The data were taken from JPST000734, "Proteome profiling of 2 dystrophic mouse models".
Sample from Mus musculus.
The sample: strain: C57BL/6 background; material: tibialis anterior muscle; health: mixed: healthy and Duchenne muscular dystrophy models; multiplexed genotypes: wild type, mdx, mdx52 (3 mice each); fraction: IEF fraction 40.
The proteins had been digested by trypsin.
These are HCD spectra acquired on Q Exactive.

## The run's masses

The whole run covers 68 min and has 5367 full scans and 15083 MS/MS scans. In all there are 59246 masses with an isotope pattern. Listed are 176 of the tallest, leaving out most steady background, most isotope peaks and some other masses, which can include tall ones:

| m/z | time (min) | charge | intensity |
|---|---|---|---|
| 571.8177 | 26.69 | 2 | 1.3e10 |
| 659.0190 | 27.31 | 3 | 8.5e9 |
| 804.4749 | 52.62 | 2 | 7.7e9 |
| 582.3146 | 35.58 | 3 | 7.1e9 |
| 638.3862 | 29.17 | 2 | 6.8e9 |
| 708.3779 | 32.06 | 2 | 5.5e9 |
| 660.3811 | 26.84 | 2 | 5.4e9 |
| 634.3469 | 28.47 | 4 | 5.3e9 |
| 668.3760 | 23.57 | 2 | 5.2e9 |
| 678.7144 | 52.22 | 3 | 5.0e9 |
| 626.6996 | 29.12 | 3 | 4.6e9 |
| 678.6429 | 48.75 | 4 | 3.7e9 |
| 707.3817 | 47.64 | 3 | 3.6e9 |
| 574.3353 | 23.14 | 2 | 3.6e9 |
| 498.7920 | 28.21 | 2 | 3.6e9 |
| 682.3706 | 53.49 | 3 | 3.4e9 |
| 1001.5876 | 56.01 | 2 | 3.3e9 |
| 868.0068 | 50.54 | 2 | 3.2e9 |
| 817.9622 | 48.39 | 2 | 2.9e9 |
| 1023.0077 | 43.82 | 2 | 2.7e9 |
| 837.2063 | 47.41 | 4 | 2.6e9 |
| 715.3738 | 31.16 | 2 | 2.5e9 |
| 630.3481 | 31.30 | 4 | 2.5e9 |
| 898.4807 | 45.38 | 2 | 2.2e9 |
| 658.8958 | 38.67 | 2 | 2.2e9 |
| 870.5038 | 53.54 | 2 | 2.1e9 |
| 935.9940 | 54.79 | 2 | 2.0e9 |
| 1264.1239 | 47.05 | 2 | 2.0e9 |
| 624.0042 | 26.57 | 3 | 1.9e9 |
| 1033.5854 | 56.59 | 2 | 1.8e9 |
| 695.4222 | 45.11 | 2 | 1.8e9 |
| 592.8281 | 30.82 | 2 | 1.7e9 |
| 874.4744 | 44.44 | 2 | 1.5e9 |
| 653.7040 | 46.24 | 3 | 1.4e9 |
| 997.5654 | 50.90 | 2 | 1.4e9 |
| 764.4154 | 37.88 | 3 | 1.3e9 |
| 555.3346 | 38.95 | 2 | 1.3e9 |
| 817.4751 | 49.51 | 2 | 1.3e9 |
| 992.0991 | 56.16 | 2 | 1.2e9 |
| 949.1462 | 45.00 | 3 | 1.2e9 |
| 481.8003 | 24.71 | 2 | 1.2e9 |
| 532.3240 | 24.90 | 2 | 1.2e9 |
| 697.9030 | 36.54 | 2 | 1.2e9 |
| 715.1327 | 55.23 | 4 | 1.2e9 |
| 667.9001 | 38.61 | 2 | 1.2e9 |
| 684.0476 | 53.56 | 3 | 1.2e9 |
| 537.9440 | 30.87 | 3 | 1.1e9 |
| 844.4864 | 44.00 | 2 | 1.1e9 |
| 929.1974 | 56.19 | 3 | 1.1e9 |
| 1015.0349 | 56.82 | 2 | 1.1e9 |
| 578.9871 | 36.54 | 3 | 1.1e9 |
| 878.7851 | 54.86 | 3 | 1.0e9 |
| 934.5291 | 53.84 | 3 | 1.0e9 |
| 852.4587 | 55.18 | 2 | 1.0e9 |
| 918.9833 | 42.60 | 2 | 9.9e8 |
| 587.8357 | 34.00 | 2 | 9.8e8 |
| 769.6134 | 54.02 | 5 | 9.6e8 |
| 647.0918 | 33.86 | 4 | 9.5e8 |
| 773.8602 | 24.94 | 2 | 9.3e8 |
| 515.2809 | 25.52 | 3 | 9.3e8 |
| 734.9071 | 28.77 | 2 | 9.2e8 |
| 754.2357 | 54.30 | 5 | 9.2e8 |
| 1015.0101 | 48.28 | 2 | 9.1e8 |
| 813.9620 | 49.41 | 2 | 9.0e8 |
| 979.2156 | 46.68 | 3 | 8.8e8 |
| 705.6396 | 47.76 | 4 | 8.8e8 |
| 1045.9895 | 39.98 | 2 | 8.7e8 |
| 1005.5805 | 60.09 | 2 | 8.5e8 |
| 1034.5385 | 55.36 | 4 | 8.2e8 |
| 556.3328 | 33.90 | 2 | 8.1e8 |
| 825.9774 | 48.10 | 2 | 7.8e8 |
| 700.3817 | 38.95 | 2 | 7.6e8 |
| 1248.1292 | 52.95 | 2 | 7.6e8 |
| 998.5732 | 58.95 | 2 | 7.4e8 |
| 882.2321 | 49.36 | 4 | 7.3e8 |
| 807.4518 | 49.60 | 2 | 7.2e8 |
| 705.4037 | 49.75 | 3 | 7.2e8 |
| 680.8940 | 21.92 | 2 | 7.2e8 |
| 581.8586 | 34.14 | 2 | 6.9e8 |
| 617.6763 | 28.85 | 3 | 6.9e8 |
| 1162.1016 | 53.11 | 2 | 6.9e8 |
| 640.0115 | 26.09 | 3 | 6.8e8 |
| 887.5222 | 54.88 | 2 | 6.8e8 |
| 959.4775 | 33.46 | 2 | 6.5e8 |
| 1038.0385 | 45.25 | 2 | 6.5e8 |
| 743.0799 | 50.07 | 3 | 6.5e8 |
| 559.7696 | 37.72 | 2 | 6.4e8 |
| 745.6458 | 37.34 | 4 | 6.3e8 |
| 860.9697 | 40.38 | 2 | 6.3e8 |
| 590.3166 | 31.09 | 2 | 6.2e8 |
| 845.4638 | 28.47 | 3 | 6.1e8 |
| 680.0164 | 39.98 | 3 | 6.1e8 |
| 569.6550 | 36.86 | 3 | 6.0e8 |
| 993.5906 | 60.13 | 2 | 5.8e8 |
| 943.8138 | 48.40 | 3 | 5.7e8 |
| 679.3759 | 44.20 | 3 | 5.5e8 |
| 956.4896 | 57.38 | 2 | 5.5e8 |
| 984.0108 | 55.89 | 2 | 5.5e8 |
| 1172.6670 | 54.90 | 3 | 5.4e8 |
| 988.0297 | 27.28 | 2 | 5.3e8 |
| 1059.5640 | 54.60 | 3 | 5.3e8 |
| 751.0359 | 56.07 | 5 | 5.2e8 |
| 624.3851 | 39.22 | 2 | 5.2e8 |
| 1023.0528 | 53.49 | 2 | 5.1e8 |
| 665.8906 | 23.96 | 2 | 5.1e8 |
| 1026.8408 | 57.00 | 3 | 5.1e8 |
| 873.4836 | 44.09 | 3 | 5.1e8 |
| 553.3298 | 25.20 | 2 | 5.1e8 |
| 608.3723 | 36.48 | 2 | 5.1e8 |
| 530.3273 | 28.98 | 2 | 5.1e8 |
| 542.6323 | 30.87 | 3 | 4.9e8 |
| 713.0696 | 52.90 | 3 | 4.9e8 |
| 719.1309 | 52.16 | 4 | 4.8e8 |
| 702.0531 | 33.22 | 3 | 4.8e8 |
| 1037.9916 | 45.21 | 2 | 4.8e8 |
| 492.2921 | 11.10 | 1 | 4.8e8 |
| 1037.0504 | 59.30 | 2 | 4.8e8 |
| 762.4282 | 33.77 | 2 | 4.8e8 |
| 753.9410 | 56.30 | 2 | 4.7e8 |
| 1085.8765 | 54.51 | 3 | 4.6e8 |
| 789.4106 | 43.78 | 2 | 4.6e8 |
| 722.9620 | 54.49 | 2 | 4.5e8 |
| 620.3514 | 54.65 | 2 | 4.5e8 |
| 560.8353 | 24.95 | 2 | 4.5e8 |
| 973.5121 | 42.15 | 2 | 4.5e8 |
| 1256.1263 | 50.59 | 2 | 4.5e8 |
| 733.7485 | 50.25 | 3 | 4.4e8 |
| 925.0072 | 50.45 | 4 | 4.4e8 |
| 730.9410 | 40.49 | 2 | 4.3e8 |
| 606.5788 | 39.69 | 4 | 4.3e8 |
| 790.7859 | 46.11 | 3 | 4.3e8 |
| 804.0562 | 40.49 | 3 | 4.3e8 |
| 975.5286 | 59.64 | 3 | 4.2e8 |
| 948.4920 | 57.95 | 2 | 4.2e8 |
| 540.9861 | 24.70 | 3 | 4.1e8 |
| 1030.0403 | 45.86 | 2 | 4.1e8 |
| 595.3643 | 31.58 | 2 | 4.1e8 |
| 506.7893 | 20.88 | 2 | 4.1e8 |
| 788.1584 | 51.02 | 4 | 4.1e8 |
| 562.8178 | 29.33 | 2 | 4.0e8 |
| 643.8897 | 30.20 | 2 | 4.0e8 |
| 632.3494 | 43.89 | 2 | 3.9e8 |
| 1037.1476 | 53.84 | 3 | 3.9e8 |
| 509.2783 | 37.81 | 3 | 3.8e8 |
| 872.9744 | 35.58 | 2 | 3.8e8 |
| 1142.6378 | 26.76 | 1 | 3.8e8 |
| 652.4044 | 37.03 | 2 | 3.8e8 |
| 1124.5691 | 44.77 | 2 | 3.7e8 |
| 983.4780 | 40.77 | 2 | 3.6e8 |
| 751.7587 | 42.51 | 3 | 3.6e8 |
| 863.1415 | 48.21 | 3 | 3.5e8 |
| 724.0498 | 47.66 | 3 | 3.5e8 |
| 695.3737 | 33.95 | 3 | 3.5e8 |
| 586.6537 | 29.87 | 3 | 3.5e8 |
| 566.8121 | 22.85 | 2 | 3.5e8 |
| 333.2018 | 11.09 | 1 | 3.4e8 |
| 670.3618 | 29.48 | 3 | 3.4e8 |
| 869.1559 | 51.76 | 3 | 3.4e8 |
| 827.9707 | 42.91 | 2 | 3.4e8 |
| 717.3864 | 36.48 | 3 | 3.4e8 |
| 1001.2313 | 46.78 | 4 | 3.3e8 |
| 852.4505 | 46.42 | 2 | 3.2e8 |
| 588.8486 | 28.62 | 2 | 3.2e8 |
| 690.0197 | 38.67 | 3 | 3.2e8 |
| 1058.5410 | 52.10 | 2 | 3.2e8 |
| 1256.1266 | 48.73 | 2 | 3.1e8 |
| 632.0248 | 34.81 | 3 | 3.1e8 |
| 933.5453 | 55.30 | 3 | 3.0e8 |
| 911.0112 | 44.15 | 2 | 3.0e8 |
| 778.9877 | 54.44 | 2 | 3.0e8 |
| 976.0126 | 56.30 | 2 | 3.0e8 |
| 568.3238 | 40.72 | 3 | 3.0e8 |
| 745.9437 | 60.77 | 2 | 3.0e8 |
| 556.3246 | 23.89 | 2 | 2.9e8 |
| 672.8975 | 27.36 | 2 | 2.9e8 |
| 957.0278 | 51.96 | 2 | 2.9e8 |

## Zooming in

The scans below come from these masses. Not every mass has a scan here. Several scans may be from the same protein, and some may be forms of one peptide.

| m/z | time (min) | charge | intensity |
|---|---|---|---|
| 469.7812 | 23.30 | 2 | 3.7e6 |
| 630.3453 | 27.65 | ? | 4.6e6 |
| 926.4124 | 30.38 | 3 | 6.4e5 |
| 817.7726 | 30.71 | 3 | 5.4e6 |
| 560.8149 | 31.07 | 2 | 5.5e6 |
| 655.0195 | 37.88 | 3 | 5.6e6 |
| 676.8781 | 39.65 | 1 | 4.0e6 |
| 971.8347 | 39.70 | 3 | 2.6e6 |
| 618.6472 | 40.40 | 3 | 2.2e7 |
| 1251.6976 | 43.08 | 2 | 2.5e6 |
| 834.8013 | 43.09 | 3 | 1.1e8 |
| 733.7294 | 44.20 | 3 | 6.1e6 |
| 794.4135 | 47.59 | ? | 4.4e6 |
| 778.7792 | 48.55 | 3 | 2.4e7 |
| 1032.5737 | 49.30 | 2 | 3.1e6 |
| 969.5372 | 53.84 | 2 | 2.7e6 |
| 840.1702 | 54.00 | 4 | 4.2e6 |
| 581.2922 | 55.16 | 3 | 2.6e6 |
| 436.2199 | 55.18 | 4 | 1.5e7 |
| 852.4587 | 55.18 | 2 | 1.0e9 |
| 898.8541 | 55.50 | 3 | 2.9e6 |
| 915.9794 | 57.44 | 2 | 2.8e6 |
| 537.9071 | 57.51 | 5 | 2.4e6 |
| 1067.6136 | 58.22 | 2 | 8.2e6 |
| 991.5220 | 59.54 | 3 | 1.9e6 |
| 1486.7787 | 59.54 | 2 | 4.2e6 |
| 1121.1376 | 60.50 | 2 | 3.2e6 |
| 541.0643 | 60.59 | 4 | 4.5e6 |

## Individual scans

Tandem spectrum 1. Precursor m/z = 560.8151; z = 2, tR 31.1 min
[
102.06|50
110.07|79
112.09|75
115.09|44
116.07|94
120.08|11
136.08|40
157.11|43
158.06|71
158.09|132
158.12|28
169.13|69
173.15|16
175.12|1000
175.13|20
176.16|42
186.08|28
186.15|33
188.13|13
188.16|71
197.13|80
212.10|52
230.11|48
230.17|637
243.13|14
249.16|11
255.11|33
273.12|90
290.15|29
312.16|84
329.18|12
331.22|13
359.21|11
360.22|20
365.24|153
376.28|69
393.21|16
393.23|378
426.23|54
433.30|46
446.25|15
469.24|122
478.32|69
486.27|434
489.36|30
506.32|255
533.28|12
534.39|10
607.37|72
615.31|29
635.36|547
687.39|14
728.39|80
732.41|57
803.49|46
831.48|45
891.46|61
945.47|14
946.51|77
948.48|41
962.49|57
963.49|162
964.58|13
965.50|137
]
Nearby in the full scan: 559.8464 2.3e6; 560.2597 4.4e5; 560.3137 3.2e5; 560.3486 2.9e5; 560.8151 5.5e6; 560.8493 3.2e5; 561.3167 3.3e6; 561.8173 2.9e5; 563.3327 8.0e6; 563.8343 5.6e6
Interpreted peaks: 102.06 [E immonium], 112.09 [R-NH3 immonium], 136.08 [Y immonium], 157.11 [y1-H2O+], 158.09 [y1-NH3+], 169.13 [int. PV-CO], 175.12 [y1+], 197.13 [int. PV], 230.17 [tag ion], 243.13 [int. IE], 273.12 [y2-NH3+], 290.15 [y2+], 312.16 [int. PVD], 365.24 [a1+], 393.23 [b1+], 469.24 [y4-NH3+], 478.32 [a2+], 486.27 [y4+], 506.32 [b2+], 607.37 [a3+], 615.31 [y5+], 635.36 [b3+], 728.39 [y6+], 732.41 [b4+], 803.49 [a5+], 831.48 [b5+], 946.51 [b6+]
Suggested sequence: [+229.1629]-YIEPVDR - 99%
Source protein: Eukaryotic elongation factor 2 kinase (Eef2k, O08796)

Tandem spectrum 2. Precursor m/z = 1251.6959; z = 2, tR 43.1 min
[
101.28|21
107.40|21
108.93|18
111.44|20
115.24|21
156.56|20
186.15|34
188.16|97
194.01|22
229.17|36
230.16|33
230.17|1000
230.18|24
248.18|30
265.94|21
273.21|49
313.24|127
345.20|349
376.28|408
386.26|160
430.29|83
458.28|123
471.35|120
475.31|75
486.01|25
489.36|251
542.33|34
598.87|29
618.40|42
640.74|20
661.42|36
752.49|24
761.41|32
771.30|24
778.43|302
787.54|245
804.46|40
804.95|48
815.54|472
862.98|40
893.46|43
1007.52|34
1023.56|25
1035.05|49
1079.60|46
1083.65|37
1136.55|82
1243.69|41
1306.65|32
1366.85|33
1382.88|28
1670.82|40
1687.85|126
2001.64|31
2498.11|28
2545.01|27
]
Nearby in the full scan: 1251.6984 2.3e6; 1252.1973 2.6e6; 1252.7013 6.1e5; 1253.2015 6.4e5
Interpreted peaks: 230.17 [tag ion], 345.20 [b1+], 376.28 [y1+], 430.29 [a2+], 458.28 [b2+], 471.35 [y2-H2O+], 489.36 [y2+], 618.40 [y3+], 761.41 [y4-NH3+], 778.43 [y4+], 787.54 [a3+], 815.54 [b3+], 862.98 [b12++], 893.46 [y5+], 1007.52 [b14++], 1079.60 [y15++], 1083.65 [b6+], 1136.55 [y7+], 1306.65 [y9+], 1366.85 [b9+], 1670.82 [y13-NH3+], 1687.85 [y13+]
Suggested sequence: [+229.1629]-DLK[+229.1629]PGNLAVNEDC[+57.0215]ELK[+229.1629] - 99%
Source protein: Mitogen-activated protein kinase 12 (Mapk12, O08911) (or a close relative)

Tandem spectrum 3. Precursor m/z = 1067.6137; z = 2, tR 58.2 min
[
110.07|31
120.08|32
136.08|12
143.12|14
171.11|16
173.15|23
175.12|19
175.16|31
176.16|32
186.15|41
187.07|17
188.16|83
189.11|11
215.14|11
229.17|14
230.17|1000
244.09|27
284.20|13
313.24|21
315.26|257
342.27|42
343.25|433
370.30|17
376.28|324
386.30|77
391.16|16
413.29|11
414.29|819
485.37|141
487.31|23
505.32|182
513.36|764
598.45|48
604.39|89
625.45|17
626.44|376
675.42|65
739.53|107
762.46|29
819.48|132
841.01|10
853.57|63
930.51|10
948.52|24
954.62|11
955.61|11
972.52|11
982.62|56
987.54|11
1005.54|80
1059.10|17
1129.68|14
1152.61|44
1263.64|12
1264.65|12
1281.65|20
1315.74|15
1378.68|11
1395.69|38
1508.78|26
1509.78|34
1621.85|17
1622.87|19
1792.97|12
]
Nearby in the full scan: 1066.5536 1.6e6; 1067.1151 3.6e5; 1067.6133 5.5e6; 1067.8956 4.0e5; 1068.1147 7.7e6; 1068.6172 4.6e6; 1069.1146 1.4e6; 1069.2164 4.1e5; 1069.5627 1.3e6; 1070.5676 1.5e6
Interpreted peaks: 120.08 [F immonium], 143.12 [int. AV-CO], 171.11 [int. AV], 187.07 [int. GE], 230.17 [tag ion], 244.09 [int. NE], 284.20 [int. AVI], 315.26 [a1+], 343.25 [b1+], 376.28 [y1+], 386.30 [a2+], 391.16 [int. NEF], 414.29 [b2+], 485.37 [a3+], 487.31 [y2-H2O+], 505.32 [y2+], 513.36 [b3+], 598.45 [a4+], 604.39 [y3+], 626.44 [b4+], 675.42 [y4+], 739.53 [b5+], 762.46 [y5+], 819.48 [y6+], 853.57 [b6+], 930.51 [y7-H2O+], 948.52 [y7+], 954.62 [a7+], 955.61 [a7+ isotope], 982.62 [b7+], 987.54 [y8-H2O+], 1005.54 [y8+], 1059.10 [prec-NH3++], 1129.68 [b8+], 1152.61 [y9+], 1263.64 [y10-H2O+], 1264.65 [y10-H2O+ isotope], 1281.65 [y10+], 1315.74 [b10+], 1378.68 [y11-NH3+], 1395.69 [y11+], 1508.78 [y12+], 1509.78 [y12+ isotope]
Suggested sequence: [+229.1629]-IAVILNEFGEGSAVEK[+229.1629] - 99%
Source protein: Zinc-regulated GTPase metalloprotein activator 1 (Zng1, Q8VEH6)

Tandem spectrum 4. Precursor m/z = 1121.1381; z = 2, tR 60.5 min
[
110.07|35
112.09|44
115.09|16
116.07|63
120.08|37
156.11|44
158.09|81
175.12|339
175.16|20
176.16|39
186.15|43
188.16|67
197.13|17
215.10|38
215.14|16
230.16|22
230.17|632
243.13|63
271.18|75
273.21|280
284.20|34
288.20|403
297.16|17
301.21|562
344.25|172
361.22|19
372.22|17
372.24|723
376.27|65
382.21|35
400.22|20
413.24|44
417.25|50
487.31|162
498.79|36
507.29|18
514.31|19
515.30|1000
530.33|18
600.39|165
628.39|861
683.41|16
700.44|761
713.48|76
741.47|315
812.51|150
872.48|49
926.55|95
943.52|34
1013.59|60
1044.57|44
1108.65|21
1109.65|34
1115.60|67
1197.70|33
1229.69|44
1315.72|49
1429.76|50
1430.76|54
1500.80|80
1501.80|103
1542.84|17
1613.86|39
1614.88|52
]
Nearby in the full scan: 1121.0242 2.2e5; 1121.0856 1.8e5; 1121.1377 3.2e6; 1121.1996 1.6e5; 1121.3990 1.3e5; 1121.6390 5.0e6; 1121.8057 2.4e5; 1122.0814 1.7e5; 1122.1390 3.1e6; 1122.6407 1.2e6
Interpreted peaks: 112.09 [R-NH3 immonium], 158.09 [y1-NH3+], 175.12 [y1+], 215.10 [int. AE[+14.0157]], 215.14 [int. IE-CO], 230.17 [tag ion], 243.13 [int. IE], 271.18 [y2-NH3+], 273.21 [a1+], 284.20 [int. GLI], 288.20 [y2+], 301.21 [b1+], 344.25 [a2+], 372.24 [b2+], 400.22 [y3-NH3+], 413.24 [int. GLIE], 417.25 [y3+], 487.31 [a3+], 515.30 [b3+], 530.33 [y4+], 600.39 [a4+], 628.39 [b4+], 683.41 [y6-NH3+], 700.44 [y6+], 713.48 [a5+], 741.47 [b5+], 812.51 [b6+], 872.48 [y8+], 926.55 [b7+], 943.52 [y9+], 1013.59 [b8+], 1044.57 [y10+], 1108.65 [b9-H2O+], 1115.60 [y11+], 1197.70 [b10+], 1315.72 [y13+], 1429.76 [y14+], 1430.76 [y14+ isotope], 1500.80 [y15+], 1501.80 [y15+ isotope]
Suggested sequence: [+229.1629]-AAE[+14.0157]LIANSLATAGDGLIELR - 90%
Source protein: Prohibitin 1 (Phb1, P67778)

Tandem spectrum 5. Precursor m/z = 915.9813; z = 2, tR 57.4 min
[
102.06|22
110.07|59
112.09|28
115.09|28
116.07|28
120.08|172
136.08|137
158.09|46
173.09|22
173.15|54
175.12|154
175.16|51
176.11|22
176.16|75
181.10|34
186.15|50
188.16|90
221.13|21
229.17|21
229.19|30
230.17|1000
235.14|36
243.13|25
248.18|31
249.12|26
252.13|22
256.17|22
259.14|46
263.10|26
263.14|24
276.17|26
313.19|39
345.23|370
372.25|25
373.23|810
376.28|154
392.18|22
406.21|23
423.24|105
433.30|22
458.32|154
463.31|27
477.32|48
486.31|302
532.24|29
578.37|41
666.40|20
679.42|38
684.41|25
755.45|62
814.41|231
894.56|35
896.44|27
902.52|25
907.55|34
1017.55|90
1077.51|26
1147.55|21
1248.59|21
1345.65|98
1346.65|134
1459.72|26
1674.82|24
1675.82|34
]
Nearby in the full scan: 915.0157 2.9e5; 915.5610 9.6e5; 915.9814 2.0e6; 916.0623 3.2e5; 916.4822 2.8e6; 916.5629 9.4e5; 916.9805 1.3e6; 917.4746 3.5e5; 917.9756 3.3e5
Interpreted peaks: 102.06 [E immonium], 112.09 [R-NH3 immonium], 120.08 [F immonium], 136.08 [Y immonium], 158.09 [y1-NH3+], 173.09 [int. TA], 175.12 [y1+], 221.13 [int. FT-CO], 230.17 [tag ion], 235.14 [int. YV-CO], 249.12 [int. FT], 259.14 [y2-NH3+], 263.10 [int. FD], 263.14 [int. YV], 276.17 [y2+], 345.23 [a1+], 373.23 [b1+], 392.18 [int. YVE], 406.21 [y3-NH3+], 423.24 [y3+], 458.32 [a2+], 486.31 [b2+], 532.24 [int. PTAFD], 666.40 [b4-H2O+], 684.41 [b4+], 755.45 [b5+], 814.41 [y6+], 902.52 [b6+], 1017.55 [b7+], 1147.55 [y9+], 1248.59 [y10+], 1345.65 [y11+], 1346.65 [y11+ isotope]
Suggested sequence: [+229.1629]-E[+14.0157]LPTAFDYVEFTR - 90%
Source protein: Spectrin alpha chain, non-erythrocytic 1 (Sptan1, P16546)

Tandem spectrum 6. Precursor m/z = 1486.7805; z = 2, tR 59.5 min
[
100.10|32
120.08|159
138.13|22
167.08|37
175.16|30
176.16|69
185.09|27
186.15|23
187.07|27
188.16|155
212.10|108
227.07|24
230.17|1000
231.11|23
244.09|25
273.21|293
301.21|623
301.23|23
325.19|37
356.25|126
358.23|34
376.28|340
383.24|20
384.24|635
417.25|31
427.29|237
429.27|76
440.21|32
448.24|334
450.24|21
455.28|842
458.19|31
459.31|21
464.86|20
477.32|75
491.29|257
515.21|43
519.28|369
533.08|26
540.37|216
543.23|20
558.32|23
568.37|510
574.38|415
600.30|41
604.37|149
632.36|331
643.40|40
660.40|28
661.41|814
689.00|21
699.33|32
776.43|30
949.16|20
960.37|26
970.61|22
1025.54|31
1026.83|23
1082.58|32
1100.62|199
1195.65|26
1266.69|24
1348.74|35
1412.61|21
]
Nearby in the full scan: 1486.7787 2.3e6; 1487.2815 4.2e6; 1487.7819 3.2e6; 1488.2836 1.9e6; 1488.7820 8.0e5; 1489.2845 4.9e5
Interpreted peaks: 120.08 [F immonium], 167.08 [int. PS-H2O], 185.09 [int. PS], 187.07 [int. GE], 212.10 [int. PN], 230.17 [tag ion], 244.09 [int. GEG], 273.21 [a1+], 301.21 [b1+], 325.19 [int. PNI], 376.28 [y1+], 384.24 [b2-CH4SO+], 440.21 [int. PNID], 448.24 [b2+], 455.28 [b3-CH4SO+], 458.19 [int. PSSGE], 459.31 [y2-H2O+], 477.32 [y2+], 491.29 [a3+], 515.21 [int. PSSGEG], 519.28 [b3+], 568.37 [b4-CH4SO+], 574.38 [y3+], 604.37 [a4+], 632.36 [b4+], 643.40 [y4-H2O+], 661.41 [y4+], 776.43 [y5+], 1100.62 [y8+], 1195.65 [b11-CH4SO+], 1266.69 [b12-CH4SO+], 1348.74 [y10+]
Suggested sequence: [+229.1629]-AM[+15.9949]ALPSSGEGLAFFTFPNIDSPTK[+229.1629] - 90%
Source protein: Heme oxygenase 1 (Hmox1, P14901)

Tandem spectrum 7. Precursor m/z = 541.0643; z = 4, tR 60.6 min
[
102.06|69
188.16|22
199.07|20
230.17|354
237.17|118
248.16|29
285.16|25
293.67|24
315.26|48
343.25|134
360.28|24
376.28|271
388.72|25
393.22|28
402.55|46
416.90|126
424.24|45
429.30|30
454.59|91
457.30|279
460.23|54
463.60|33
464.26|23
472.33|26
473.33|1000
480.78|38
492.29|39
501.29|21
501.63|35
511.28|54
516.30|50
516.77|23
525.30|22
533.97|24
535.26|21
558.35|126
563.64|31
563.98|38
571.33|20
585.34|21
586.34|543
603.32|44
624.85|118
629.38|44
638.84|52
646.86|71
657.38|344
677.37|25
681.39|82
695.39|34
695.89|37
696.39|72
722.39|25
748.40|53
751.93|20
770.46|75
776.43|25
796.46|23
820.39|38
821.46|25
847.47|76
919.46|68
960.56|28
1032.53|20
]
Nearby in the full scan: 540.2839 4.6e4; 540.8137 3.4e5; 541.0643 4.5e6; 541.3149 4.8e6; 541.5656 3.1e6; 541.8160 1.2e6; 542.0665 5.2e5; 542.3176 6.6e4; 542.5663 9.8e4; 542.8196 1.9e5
Interpreted peaks: 102.06 [E immonium], 230.17 [tag ion], 237.17 [y2++], 315.26 [a1+], 343.25 [b1+], 376.28 [y1+], 429.30 [a2+], 457.30 [b2+], 473.33 [y2+], 558.35 [a3+], 586.34 [b3+], 629.38 [a4+], 646.86 [y10++], 657.38 [b4+], 696.39 [y11++], 770.46 [b5+]
Suggested sequence: [+229.1629]-INEAIVAVQAIIADPK[+229.1629], carrying a calcium ion in place of two protons (+37.947 Da) at an undetermined site - 90%
Source protein: RNA transcription, translation and transport factor protein (RTRAF, Q9CQE8)

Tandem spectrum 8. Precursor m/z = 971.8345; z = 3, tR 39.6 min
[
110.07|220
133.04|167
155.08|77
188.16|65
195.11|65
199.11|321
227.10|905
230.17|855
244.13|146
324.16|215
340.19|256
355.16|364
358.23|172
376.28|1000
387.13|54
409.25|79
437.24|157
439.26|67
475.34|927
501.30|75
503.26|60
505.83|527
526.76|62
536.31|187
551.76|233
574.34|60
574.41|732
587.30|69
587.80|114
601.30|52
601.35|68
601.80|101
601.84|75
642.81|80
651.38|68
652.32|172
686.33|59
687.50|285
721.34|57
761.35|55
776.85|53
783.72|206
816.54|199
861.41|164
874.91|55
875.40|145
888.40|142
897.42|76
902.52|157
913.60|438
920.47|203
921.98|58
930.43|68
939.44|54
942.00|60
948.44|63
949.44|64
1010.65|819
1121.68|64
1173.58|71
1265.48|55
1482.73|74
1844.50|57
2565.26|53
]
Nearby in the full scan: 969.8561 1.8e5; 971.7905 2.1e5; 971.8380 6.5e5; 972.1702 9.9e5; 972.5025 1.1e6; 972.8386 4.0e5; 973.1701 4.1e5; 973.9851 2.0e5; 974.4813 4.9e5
Interpreted peaks: 133.04 [C(cam) immonium], 155.08 [int. PG], 195.11 [int. PP], 199.11 [int. PE-CO], 227.10 [int. PE], 230.17 [tag ion], 324.16 [int. PPE], 340.19 [int. PEI], 355.16 [int. PEQ], 376.28 [y1+], 387.13 [int. C[+57.0215]PE], 437.24 [int. PPEI], 439.26 [int. PEIV], 475.34 [y2+], 501.30 [b2+], 505.83 [y7++], 536.31 [int. PPEIV], 551.76 [b8++], 574.41 [y3+], 601.30 [b9++], 642.81 [b10-H2O++], 686.33 [b11-H2O++], 687.50 [y4+], 816.54 [y5+], 861.41 [b5+], 888.40 [b14++], 913.60 [y6+], 930.43 [b6-H2O+], 948.44 [b6+], 949.44 [b6+ isotope], 1010.65 [y7+], 1121.68 [y8-NH3+]
Suggested sequence: [+229.1629]-RDC[+57.0215]AESPGVTSC[+57.0215]PEQPPEIVVK[+229.1629] - 99%
Source protein: Microtubule-associated protein (Map4, A0A0G2JFH2)

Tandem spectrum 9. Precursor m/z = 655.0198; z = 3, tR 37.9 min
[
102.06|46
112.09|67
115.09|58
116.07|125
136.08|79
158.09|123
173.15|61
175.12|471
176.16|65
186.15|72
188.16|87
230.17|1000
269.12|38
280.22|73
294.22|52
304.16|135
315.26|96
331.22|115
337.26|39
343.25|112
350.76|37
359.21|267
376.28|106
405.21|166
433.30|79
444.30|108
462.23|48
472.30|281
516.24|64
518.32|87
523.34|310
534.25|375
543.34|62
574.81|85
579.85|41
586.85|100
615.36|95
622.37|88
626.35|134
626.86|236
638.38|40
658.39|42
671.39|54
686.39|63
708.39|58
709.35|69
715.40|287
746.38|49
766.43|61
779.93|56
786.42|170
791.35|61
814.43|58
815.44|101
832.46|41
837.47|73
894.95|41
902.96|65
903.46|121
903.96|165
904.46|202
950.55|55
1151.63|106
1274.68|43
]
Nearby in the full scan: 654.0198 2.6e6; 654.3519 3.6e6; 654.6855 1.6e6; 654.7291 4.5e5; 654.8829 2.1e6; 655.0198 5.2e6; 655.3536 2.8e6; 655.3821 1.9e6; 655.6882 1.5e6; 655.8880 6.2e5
Interpreted peaks: 102.06 [E immonium], 112.09 [R-NH3 immonium], 158.09 [y1-NH3+], 175.12 [y1+], 230.17 [tag ion], 315.26 [a1+], 343.25 [b1+], 405.21 [y3+], 444.30 [a2+], 472.30 [b2+], 516.24 [y4-H2O+], 534.25 [y4+], 574.81 [y8++], 586.85 [b6++], 615.36 [b3+], 622.37 [b7++], 686.39 [b4+], 715.40 [b9++], 746.38 [y11++], 779.93 [b10++], 791.35 [y7+], 814.43 [b11-H2O++], 815.44 [b5+]
Suggested sequence: [+229.1629]-LEE[+14.0157]AEK[+229.1629]AADESE[+14.0157]R - 80% or [+229.1629]-LEE[+14.0157]AEK[+229.1629]AADE[+14.0157]SER - 10%
These differ only in where the modification sits.
Source protein: Tropomyosin alpha-1 chain (Tpm1, P58771) (or a close relative)

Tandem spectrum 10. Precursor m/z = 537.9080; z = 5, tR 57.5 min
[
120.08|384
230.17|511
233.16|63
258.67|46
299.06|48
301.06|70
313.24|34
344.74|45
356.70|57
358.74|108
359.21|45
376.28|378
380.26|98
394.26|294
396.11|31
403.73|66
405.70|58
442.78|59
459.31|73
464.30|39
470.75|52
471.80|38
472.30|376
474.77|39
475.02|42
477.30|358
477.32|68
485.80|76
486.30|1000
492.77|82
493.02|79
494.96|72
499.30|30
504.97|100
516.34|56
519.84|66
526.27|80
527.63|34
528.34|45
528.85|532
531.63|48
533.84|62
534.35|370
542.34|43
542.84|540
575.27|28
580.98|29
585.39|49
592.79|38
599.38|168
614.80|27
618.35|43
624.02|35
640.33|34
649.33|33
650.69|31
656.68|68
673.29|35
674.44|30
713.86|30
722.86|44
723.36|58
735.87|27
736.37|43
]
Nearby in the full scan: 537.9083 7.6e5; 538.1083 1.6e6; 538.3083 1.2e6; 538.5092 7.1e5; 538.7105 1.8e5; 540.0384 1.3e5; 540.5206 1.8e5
Interpreted peaks: 120.08 [F immonium], 230.17 [tag ion], 258.67 [y3-H2O++], 358.74 [b2++], 359.21 [b1+], 376.28 [y1+], 394.26 [b3++], 442.78 [b4++], 459.31 [y2-H2O+], 477.30 [b5-H2O++], 477.32 [y2+], 486.30 [b5++], 516.34 [y3-H2O+], 533.84 [b6-H2O++], 534.35 [y3+], 542.84 [b6++], 599.38 [b7++], 614.80 [y9++], 735.87 [y11-H2O++], 736.37 [y11-NH3++]
Suggested sequence: [+229.1629]-EK[+229.1629]APSIIFIDELDAIGTK[+229.1629], carrying a potassium ion in place of a proton (+37.956 Da) at an undetermined site - 90%
Source protein: 26S proteasome regulatory subunit 6A (Psmc3, O88685)

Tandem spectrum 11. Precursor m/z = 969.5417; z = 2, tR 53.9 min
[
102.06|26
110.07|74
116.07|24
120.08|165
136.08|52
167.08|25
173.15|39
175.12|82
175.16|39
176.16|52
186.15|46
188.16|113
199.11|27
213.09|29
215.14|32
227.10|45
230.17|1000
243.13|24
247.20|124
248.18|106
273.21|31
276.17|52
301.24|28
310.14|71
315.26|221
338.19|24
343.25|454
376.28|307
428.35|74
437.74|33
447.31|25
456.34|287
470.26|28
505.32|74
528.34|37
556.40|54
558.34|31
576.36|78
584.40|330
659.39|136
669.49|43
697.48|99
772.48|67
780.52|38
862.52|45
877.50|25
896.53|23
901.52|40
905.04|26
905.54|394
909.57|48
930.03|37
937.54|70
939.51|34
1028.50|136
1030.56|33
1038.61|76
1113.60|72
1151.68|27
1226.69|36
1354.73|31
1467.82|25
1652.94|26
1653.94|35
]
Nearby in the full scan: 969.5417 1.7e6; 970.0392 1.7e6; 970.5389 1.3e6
Interpreted peaks: 102.06 [E immonium], 230.17 [tag ion], 315.26 [a1+], 343.25 [b1+], 376.28 [y1+], 428.35 [a2+], 456.34 [b2+], 505.32 [y2+], 556.40 [a3+], 558.34 [y3-H2O+], 576.36 [y3+], 584.40 [b3+], 659.39 [y4-CH4SO+], 669.49 [a4+], 697.48 [b4+], 772.48 [y5-CH4SO+], 780.52 [b5-CH4SO+], 901.52 [y6-CH4SO+], 937.54 [prec-CH4SO++], 1030.56 [y7-CH4SO+], 1038.61 [b7-CH4SO+]
Suggested sequence: [+229.1629]-LIQLM[+15.9949]EEIM[+15.9949]AEK[+229.1629] - 99%
Source protein: Probable ATP-dependent RNA helicase DDX17 (Ddx17, Q501J6)

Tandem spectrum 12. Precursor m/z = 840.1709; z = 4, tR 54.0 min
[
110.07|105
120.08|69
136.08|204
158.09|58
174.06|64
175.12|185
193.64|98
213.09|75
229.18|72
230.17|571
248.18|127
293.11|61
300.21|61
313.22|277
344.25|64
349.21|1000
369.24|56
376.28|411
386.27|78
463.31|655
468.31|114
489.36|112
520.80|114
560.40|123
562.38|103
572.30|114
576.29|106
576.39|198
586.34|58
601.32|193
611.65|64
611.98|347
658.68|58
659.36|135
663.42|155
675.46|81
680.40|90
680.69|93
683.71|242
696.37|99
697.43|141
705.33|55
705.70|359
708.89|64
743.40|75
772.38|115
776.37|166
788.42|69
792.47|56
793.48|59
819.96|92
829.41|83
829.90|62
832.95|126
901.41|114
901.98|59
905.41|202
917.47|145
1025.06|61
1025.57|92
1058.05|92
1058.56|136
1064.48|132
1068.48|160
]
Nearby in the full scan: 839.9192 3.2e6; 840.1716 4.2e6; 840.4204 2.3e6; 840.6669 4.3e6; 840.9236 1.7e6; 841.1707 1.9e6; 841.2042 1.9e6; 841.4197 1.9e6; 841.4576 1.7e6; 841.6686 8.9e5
Interpreted peaks: 136.08 [Y immonium], 158.09 [y1-NH3+], 175.12 [y1+], 193.64 [b1++], 230.17 [tag ion], 349.21 [b4++], 386.27 [b1+], 468.31 [b2-NH3+], 520.80 [b7++], 572.30 [y4-CH4SO+], 601.32 [b12+++], 659.36 [int. K[+229.1629]EGD], 680.40 [b4-NH3+], 697.43 [b4+], 772.38 [y6-CH4SO+], 793.48 [b5-NH3+], 1064.48 [y8-CH4SO+]
Suggested sequence: [+229.1629]-RVPDITECK[+229.1629]EGDVLCIYEAEM[+15.9949]QWR - 55% or [+229.1629]-RVPDITECK[+229.1629]EGDVLCIYEAEMQW[+15.9949]R - 10% or other - 35%
These differ only in where the modification sits.
Source protein: NADH dehydrogenase [ubiquinone] 1 beta subcomplex subunit 10 (Ndufb10, Q9DCS9), if the peptide is right

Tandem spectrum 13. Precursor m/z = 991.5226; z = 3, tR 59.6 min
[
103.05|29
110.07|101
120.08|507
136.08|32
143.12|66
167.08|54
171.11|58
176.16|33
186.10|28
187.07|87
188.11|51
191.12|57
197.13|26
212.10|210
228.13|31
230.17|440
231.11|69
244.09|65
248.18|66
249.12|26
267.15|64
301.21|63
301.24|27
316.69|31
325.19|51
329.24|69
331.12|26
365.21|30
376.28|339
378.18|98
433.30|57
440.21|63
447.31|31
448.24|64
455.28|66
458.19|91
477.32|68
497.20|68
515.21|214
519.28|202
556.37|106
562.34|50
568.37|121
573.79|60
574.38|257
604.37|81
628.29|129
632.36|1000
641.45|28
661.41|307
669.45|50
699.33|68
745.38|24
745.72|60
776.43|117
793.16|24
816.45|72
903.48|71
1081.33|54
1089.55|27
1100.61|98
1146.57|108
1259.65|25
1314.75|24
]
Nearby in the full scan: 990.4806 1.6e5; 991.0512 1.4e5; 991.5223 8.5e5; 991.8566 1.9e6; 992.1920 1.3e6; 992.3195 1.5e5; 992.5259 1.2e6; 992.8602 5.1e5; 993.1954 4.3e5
Same neutral mass as scan 6, at another charge and at about the same time. Recurring here: scan 6's b3+, b4+, y1+, y2+, y3+, y4+, y5+ and y8+.
Interpreted peaks: 120.08 [F immonium], 143.12 [int. GL-CO], 171.11 [int. GL], 187.07 [int. GE], 212.10 [int. PN], 228.13 [int. NI], 230.17 [tag ion], 231.11 [int. FT-H2O], 244.09 [int. GEG], 249.12 [int. FT], 301.21 [b1+], 325.19 [int. PNI], 331.12 [int. SGEG], 376.28 [y1+], 440.21 [int. PNID], 448.24 [b2+], 455.28 [b3-CH4SO+], 458.19 [int. PSSGE], 477.32 [y2+], 515.21 [int. PSSGEG], 519.28 [b3+], 556.37 [y3-H2O+], 568.37 [b4-CH4SO+], 574.38 [y3+], 604.37 [a4+], 632.36 [b4+], 661.41 [y4+], 776.43 [y5+], 816.45 [b6+], 903.48 [b7+], 1089.55 [b9+], 1100.61 [y8+], 1146.57 [b10+], 1259.65 [b11+]
Suggested sequence: [+229.1629]-AM[+15.9949]ALPSSGEGLAFFTFPNIDSPTK[+229.1629] - 99%
Source protein: Heme oxygenase 1 (Hmox1, P14901)

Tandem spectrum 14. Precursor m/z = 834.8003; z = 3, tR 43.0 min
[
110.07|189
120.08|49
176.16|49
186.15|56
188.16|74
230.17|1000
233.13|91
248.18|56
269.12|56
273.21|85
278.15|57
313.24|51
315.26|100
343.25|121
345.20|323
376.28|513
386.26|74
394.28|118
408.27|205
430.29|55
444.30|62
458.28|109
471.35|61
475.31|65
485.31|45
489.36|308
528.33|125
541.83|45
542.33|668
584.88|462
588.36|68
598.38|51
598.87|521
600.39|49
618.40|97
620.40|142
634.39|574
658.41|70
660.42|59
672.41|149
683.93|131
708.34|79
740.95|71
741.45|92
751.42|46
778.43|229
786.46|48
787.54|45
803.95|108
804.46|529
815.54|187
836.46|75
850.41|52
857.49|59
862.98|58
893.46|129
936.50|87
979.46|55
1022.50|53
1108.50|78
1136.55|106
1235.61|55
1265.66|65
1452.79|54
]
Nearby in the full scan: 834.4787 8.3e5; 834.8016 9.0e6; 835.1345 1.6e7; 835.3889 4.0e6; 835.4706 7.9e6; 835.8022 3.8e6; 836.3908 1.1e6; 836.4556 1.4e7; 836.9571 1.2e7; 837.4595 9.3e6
Same neutral mass as scan 2, in a different charge state and at about the same time. Recurring here: scan 2's b3+, b12++, y1+, y2+, y3+, y4+, y5+ and y7+.
Interpreted peaks: 230.17 [tag ion], 269.12 [int. PGN], 345.20 [b1+], 376.28 [y1+], 408.27 [b3++], 430.29 [a2+], 458.28 [b2+], 471.35 [y2-H2O+], 485.31 [b5++], 489.36 [y2+], 542.33 [b6++], 598.87 [b7++], 600.39 [y3-H2O+], 618.40 [y3+], 634.39 [b8++], 683.93 [b9++], 740.95 [b10++], 741.45 [b10++ isotope], 778.43 [y4+], 787.54 [a3+], 815.54 [b3+], 862.98 [b12++], 893.46 [y5+], 1022.50 [y6+], 1136.55 [y7+], 1235.61 [y8+]
Suggested sequence: [+229.1629]-DLK[+229.1629]PGNLAVNEDC[+57.0215]ELK[+229.1629] - 99%
Source protein: Mitogen-activated protein kinase 12 (Mapk12, O08911) (or a close relative)

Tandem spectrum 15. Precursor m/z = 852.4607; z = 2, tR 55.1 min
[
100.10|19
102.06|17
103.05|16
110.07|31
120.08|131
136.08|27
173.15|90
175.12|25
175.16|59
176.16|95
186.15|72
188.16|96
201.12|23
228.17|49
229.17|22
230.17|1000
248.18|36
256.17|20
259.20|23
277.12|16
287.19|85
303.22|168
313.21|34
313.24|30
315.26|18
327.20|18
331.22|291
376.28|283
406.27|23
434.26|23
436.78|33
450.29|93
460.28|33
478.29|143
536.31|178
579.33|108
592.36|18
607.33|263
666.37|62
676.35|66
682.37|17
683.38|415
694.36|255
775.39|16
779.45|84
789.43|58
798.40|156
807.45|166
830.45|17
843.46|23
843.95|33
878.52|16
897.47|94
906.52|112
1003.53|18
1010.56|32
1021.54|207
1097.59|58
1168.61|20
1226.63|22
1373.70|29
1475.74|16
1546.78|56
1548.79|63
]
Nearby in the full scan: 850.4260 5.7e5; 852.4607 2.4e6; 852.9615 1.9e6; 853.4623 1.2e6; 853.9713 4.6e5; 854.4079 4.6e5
Interpreted peaks: 102.06 [E immonium], 120.08 [F immonium], 201.12 [int. SL], 230.17 [tag ion], 277.12 [int. FE], 303.22 [a1+], 331.22 [b1+], 376.28 [y1+], 450.29 [a2+], 460.28 [b2-H2O+], 478.29 [b2+], 536.31 [y2+], 579.33 [a3+], 607.33 [b3+], 666.37 [a4+], 676.35 [b4-H2O+], 683.38 [y3+], 694.36 [b4+], 779.45 [a5+], 789.43 [b5-H2O+], 798.40 [y4+], 807.45 [b5+], 843.46 [prec-H2O++], 843.95 [prec-NH3++], 878.52 [a6+], 897.47 [y5+], 906.52 [b6+], 1003.53 [b7-H2O+], 1010.56 [y6+], 1021.54 [b7+], 1097.59 [y7+], 1168.61 [b8+], 1226.63 [y8+], 1373.70 [y9+]
Suggested sequence: [+229.1629]-TFESLVDFC[+57.0215]K[+229.1629] - 99%
Source protein: Hydroxyacyl-coenzyme A dehydrogenase, mitochondrial (Hadh, Q61425)

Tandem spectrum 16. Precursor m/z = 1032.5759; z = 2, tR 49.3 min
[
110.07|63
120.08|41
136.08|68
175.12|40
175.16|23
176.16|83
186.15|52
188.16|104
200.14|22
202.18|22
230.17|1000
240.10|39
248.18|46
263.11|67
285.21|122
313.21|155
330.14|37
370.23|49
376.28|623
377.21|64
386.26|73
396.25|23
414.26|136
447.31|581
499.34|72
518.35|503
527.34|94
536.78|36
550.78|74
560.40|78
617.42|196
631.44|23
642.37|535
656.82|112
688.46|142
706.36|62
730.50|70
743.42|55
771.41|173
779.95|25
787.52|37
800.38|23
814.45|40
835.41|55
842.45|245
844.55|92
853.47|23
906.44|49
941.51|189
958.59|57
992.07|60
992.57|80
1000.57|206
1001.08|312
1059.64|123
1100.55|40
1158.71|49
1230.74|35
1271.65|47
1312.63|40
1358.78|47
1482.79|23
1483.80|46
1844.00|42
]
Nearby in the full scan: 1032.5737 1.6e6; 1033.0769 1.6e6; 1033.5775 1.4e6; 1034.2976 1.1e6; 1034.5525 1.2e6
Interpreted peaks: 230.17 [tag ion], 330.14 [int. TNN], 376.28 [y1+], 377.21 [b1+], 414.26 [b2-CH4SO+], 447.31 [y2+], 518.35 [y3+], 527.34 [b3-CH4SO+], 617.42 [y4+], 642.37 [b4-CH4SO+], 706.36 [b4+], 730.50 [y5+], 771.41 [b5-CH4SO+], 835.41 [b5+], 842.45 [b6-CH4SO+], 844.55 [y6+], 906.44 [b6+], 941.51 [b7-CH4SO+], 958.59 [y7+], 1000.57 [prec-CH4SO++], 1001.08 [prec-CH4SO++ isotope], 1059.64 [y8+], 1158.71 [y9+], 1358.78 [y11+]
Suggested sequence: [+229.1629]-M[+15.9949]TIDEAVTNNLVAAK[+229.1629] - 99%
Source protein: Microtubule-actin cross-linking factor 1, isoforms 1/2/3/4 (Macf1, Q9QXZ0)

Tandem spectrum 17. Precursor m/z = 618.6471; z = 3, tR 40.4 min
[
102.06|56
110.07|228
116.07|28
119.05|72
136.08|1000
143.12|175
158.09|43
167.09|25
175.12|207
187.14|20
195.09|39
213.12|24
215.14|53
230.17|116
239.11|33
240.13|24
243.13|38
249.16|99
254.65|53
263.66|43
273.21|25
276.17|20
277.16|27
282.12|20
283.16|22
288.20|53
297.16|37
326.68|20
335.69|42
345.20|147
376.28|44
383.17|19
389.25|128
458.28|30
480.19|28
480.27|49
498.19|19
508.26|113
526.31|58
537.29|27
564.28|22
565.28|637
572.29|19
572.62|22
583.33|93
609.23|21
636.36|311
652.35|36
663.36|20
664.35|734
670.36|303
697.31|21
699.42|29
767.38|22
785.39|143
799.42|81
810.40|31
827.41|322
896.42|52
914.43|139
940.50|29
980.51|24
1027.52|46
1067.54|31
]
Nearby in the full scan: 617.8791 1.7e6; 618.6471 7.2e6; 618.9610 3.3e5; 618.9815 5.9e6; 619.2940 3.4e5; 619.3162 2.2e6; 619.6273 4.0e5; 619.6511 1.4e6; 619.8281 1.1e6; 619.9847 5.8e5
Interpreted peaks: 102.06 [E immonium], 110.07 [H immonium], 136.08 [Y immonium], 158.09 [y1-NH3+], 167.09 [int. GH-CO], 175.12 [y1+], 187.14 [int. TL-CO], 195.09 [int. GH], 215.14 [int. TL], 230.17 [tag ion], 239.11 [int. HT], 243.13 [int. LE], 249.16 [int. YL-CO], 254.65 [y4-H2O++], 263.66 [y4++], 277.16 [int. YL], 282.12 [int. SGH], 283.16 [y5-H2O++], 288.20 [y2+], 326.68 [y6-H2O++], 335.69 [y6++], 345.20 [b1+], 383.17 [int. SGHT], 389.25 [y3+], 480.27 [a2+], 508.26 [b2+], 526.31 [y4+], 537.29 [a3+], 565.28 [b3+], 583.33 [y5+], 636.36 [a4+], 652.35 [y6-H2O+], 664.35 [b4+], 670.36 [y6+], 767.38 [y7-H2O+], 785.39 [y7+], 799.42 [a5+], 827.41 [b5+], 896.42 [y8-H2O+], 914.43 [y8+], 940.50 [b6+], 1027.52 [y9+]
Suggested sequence: [+229.1629]-DYGVYLEDSGHTLR - 99%
Source protein: Peroxiredoxin-4 (Prdx4, O08807)

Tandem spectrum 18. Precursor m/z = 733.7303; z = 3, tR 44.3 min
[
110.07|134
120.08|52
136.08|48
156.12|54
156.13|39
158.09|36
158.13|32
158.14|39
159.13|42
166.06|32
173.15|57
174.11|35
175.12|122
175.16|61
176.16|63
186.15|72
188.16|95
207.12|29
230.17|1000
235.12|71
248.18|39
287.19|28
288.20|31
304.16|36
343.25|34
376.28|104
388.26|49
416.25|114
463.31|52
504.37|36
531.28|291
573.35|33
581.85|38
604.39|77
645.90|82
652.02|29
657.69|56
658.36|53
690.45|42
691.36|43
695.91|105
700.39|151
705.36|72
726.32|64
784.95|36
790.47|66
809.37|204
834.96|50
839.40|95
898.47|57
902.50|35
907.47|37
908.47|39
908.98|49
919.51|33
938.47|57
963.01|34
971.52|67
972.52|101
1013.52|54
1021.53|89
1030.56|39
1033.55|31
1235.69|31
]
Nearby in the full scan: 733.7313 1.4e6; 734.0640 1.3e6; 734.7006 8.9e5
Interpreted peaks: 136.08 [Y immonium], 230.17 [tag ion], 376.28 [y1+], 388.26 [a1+], 416.25 [b1+], 531.28 [b2+], 604.39 [y2+], 695.91 [y6++], 705.36 [b7++], 790.47 [y3+], 809.37 [b4+], 834.96 [y8++], 919.51 [y4+], 1033.55 [y5+]
Suggested sequence: [+229.1629]-WDYDK[+229.1629]NEWK[+100.0160]K[+229.1629] - 85% or other - 15%
Source protein: Cytochrome c oxidase subunit 4 isoform 1, mitochondrial (Cox4i1, P19783)

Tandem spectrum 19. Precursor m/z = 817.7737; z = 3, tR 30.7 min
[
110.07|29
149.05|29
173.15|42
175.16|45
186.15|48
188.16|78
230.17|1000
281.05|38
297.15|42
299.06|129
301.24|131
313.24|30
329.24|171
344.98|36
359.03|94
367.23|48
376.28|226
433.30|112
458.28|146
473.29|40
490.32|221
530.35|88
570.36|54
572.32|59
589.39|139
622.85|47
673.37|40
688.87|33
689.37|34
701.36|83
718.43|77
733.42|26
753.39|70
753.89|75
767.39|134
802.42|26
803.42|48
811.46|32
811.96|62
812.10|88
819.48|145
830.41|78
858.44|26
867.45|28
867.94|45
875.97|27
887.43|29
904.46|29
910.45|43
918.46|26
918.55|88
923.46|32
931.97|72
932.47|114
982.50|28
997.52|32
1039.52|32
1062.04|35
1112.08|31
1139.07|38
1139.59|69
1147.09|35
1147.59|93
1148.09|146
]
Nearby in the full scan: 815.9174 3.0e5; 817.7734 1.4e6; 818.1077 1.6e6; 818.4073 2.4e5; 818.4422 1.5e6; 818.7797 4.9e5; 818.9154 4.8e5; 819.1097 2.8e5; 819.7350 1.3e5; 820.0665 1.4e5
Interpreted peaks: 230.17 [tag ion], 301.24 [a1+], 329.24 [b1+], 376.28 [y1+], 458.28 [b2+], 473.29 [y2-NH3+], 490.32 [y2+], 572.32 [b3+], 589.39 [y3+], 622.85 [b7++], 673.37 [a4+], 701.36 [b4+], 718.43 [y4+], 767.39 [b9++], 802.42 [a5+], 811.46 [y10++], 812.10 [prec-NH3+++], 819.48 [y5+], 830.41 [b5+], 858.44 [b11-H2O++], 867.45 [b11++], 867.94 [b11++ isotope], 875.97 [y11++], 887.43 [b6+], 918.55 [y6+], 931.97 [b12++], 932.47 [b12++ isotope], 997.52 [y13++], 1062.04 [y14++]
Suggested sequence: [+229.1629]-VENEEGK[+229.1629]C[+57.0215]EVTEVNK[+229.1629] - 99%
Source protein: Activator of 90 kDa heat shock protein ATPase homolog 1 (Ahsa1, Q8BK64)

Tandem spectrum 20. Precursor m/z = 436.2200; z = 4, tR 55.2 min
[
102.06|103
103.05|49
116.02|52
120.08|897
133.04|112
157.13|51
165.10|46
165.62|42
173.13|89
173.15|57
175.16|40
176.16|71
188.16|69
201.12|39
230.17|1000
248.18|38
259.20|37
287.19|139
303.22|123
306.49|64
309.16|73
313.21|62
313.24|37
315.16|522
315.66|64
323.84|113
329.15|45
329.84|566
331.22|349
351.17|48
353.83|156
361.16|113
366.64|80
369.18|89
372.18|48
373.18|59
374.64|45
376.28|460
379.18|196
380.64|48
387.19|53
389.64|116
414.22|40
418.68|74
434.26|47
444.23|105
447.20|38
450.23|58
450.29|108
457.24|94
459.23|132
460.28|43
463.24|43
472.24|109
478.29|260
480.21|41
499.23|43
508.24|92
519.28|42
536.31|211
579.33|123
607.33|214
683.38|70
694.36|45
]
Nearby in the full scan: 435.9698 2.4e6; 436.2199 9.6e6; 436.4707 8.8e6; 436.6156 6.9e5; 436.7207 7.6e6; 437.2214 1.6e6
Compared with scan 15, the neutral mass is about 37.94 Da heavier. The peaks in common include scan 15's b1+, b2+, b3+, b4+, y1+, y2+ and y3+.
Interpreted peaks: 102.06 [E immonium], 120.08 [F immonium], 133.04 [C(cam) immonium], 230.17 [tag ion], 303.22 [a1+], 331.22 [b1+], 376.28 [y1+], 418.68 [y4++], 450.29 [a2+], 460.28 [b2-H2O+], 478.29 [b2+], 519.28 [y2-NH3+], 536.31 [y2+], 579.33 [a3+], 607.33 [b3+], 683.38 [y3+], 694.36 [b4+]
Suggested sequence: [+229.1629]-TFESLVDFC[+57.0215]K[+229.1629] plus a calcium ion in place of two protons (+37.947 Da), site not determined - 90%
Source protein: Hydroxyacyl-coenzyme A dehydrogenase, mitochondrial (Hadh, Q61425)

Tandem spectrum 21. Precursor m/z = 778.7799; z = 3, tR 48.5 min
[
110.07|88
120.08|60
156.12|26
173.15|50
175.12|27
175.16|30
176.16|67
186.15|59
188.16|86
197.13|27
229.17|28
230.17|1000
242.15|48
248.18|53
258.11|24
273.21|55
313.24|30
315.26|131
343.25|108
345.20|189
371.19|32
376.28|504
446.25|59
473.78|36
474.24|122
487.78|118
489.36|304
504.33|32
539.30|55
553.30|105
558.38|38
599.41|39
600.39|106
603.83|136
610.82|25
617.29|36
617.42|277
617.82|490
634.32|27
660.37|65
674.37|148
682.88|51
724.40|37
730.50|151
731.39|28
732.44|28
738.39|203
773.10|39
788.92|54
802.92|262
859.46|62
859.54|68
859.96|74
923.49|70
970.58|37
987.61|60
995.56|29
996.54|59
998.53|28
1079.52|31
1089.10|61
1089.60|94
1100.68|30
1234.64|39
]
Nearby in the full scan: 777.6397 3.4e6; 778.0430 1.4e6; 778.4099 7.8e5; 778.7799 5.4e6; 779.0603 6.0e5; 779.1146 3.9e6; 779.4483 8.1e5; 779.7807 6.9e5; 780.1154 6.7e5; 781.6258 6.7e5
Interpreted peaks: 230.17 [tag ion], 242.15 [int. LQ], 258.11 [int. QE], 345.20 [b1+], 371.19 [int. ELQ], 376.28 [y1+], 446.25 [a2+], 474.24 [b2+], 487.78 [b4++], 489.36 [y2+], 553.30 [b5++], 599.41 [y3-H2O+], 600.39 [y3-NH3+], 617.29 [b3+], 617.42 [y3+], 617.82 [b6++], 674.37 [b7++], 730.50 [y4+], 738.39 [b8++], 773.10 [prec-NH3+++], 802.92 [b9++], 859.46 [b10++], 859.54 [y5+], 859.96 [b10++ isotope], 923.49 [b11++], 970.58 [y6-NH3+], 987.61 [y6+], 1100.68 [y7+], 1234.64 [b6+]
Suggested sequence: [+229.1629]-DEE[+14.0157]K[+229.1629]MELQEIQLK[+229.1629] - 45% or [+229.1629]-DEE[+14.0157]K[+229.1629]MEIQEIQLK[+229.1629] - 45%
The I/L forms fit the peaks equally well.
Source protein: Tropomyosin alpha-1 chain (Tpm1, P58771) (or a close relative)

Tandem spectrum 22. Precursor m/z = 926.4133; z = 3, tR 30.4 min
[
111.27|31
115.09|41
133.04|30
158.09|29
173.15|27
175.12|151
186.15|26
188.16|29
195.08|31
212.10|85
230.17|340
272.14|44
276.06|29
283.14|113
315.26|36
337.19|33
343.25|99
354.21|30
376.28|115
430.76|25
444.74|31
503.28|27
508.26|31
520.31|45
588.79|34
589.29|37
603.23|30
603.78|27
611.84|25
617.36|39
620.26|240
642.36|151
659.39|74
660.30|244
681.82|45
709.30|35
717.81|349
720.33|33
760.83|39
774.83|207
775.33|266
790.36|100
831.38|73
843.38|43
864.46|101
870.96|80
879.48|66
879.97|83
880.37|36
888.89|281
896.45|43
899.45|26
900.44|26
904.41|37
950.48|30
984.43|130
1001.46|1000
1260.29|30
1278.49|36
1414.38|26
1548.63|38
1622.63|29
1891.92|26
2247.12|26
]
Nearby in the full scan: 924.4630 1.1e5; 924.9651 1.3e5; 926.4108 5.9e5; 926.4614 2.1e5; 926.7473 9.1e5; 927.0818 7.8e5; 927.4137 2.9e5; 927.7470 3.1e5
Interpreted peaks: 133.04 [C(cam) immonium], 158.09 [y1-NH3+], 175.12 [y1+], 212.10 [int. PN], 230.17 [tag ion], 272.14 [y2-NH3+], 276.06 [int. C[+57.0215]N[+0.9840]], 283.14 [int. PNA], 315.26 [a1+], 343.25 [b1+], 503.28 [b2+], 603.23 [y5-NH3+], 620.26 [y5+], 642.36 [b3-NH3+], 659.39 [b3+], 660.30 [b8++], 709.30 [b9-NH3++], 717.81 [b9++], 774.83 [b10++], 775.33 [b10++ isotope], 790.36 [y7+], 831.38 [b11++], 880.37 [b12-NH3++], 888.89 [b12++], 899.45 [b5-NH3+], 904.41 [y8+], 984.43 [y9-NH3+], 1001.46 [y9+]
Suggested sequence: [+229.1629]-LC[+57.0215]RPC[+57.0215]QC[+57.0215]N[+0.9840]DNIDPNAVGNC[+57.0215]NR - 80% or [+229.1629]-LC[+57.0215]RPC[+57.0215]Q[+0.9840]C[+57.0215]NDNIDPNAVGNC[+57.0215]NR - 15%
These differ only in where the modification sits.
Source protein: Laminin subunit gamma-1 (Lamc1, P02468)

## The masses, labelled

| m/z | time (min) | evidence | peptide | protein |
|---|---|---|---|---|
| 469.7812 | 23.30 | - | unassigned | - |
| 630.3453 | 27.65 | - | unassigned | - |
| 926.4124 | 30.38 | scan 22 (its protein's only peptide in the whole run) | [+229.1629]-LC[+57.0215]RPC[+57.0215]QC[+57.0215]N[+0.9840]DNIDPNAVGNC[+57.0215]NR (site uncertain) | Lamc1 (rests on one peptide) |
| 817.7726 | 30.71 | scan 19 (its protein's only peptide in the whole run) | [+229.1629]-VENEEGK[+229.1629]C[+57.0215]EVTEVNK[+229.1629] | Ahsa1 (rests on one peptide) |
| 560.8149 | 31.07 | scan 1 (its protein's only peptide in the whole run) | [+229.1629]-YIEPVDR | Eef2k (rests on one peptide) |
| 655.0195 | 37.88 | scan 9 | [+229.1629]-LEE[+14.0157]AEK[+229.1629]AADESE[+14.0157]R (site uncertain) | Tpm1 (or a close relative) |
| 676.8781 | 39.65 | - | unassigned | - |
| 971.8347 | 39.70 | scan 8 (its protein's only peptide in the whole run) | [+229.1629]-RDC[+57.0215]AESPGVTSC[+57.0215]PEQPPEIVVK[+229.1629] | Map4 (rests on one peptide) |
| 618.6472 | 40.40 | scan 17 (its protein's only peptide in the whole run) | [+229.1629]-DYGVYLEDSGHTLR | Prdx4 (rests on one peptide) |
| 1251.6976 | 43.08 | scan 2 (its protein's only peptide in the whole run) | [+229.1629]-DLK[+229.1629]PGNLAVNEDC[+57.0215]ELK[+229.1629] | Mapk12 (or a close relative) (rests on one peptide) |
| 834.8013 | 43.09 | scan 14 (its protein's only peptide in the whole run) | [+229.1629]-DLK[+229.1629]PGNLAVNEDC[+57.0215]ELK[+229.1629] | Mapk12 (or a close relative) (rests on one peptide) |
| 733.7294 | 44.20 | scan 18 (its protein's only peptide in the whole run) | [+229.1629]-WDYDK[+229.1629]NEWK[+100.0160]K[+229.1629] | Cox4i1 (rests on one peptide) |
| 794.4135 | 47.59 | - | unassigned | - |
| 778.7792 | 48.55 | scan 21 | [+229.1629]-DEE[+14.0157]K[+229.1629]MELQEIQLK[+229.1629] (I or L uncertain) | Tpm1 (or a close relative) |
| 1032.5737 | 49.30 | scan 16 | [+229.1629]-M[+15.9949]TIDEAVTNNLVAAK[+229.1629] | Macf1 |
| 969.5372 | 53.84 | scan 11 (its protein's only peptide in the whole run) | [+229.1629]-LIQLM[+15.9949]EEIM[+15.9949]AEK[+229.1629] | Ddx17 (rests on one peptide) |
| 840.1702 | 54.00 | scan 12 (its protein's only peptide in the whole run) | [+229.1629]-RVPDITECK[+229.1629]EGDVLCIYEAEM[+15.9949]QWR (uncertain) | Ndufb10, if the peptide is right (rests on one peptide) |
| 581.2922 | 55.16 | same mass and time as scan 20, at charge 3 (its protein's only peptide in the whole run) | [+229.1629]-TFESLVDFC[+57.0215]K[+229.1629] with a calcium ion in place of two protons (+37.947 Da) (unlocalised) | Hadh (rests on one peptide) |
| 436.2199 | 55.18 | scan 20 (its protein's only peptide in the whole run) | [+229.1629]-TFESLVDFC[+57.0215]K[+229.1629], carrying a calcium ion in place of two protons (+37.947 Da) at an undetermined site | Hadh (rests on one peptide) |
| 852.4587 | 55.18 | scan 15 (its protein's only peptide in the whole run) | [+229.1629]-TFESLVDFC[+57.0215]K[+229.1629] | Hadh (rests on one peptide) |
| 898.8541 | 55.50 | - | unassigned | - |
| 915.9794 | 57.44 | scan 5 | [+229.1629]-E[+14.0157]LPTAFDYVEFTR | Sptan1 |
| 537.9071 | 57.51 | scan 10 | [+229.1629]-EK[+229.1629]APSIIFIDELDAIGTK[+229.1629] + a potassium ion in place of a proton (+37.956 Da) (site open) | Psmc3 |
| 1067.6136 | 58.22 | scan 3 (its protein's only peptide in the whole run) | [+229.1629]-IAVILNEFGEGSAVEK[+229.1629] | Zng1 (rests on one peptide) |
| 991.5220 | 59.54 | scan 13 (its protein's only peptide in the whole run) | [+229.1629]-AM[+15.9949]ALPSSGEGLAFFTFPNIDSPTK[+229.1629] | Hmox1 (rests on one peptide) |
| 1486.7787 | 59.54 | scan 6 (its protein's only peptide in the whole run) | [+229.1629]-AM[+15.9949]ALPSSGEGLAFFTFPNIDSPTK[+229.1629] | Hmox1 (rests on one peptide) |
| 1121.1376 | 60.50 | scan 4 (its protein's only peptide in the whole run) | [+229.1629]-AAE[+14.0157]LIANSLATAGDGLIELR | Phb1 (rests on one peptide) |
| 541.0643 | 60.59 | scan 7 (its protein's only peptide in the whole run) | [+229.1629]-INEAIVAVQAIIADPK[+229.1629] with a calcium ion in place of two protons (+37.947 Da); the site is not settled | RTRAF (rests on one peptide) |

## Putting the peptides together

- Scans 9 and 21: 2 peptides of Tropomyosin alpha-1 chain (Tpm1, P58771). These scans cover residues 113-125 and 137-149 of its 284 residues. Each could also come from a close relative.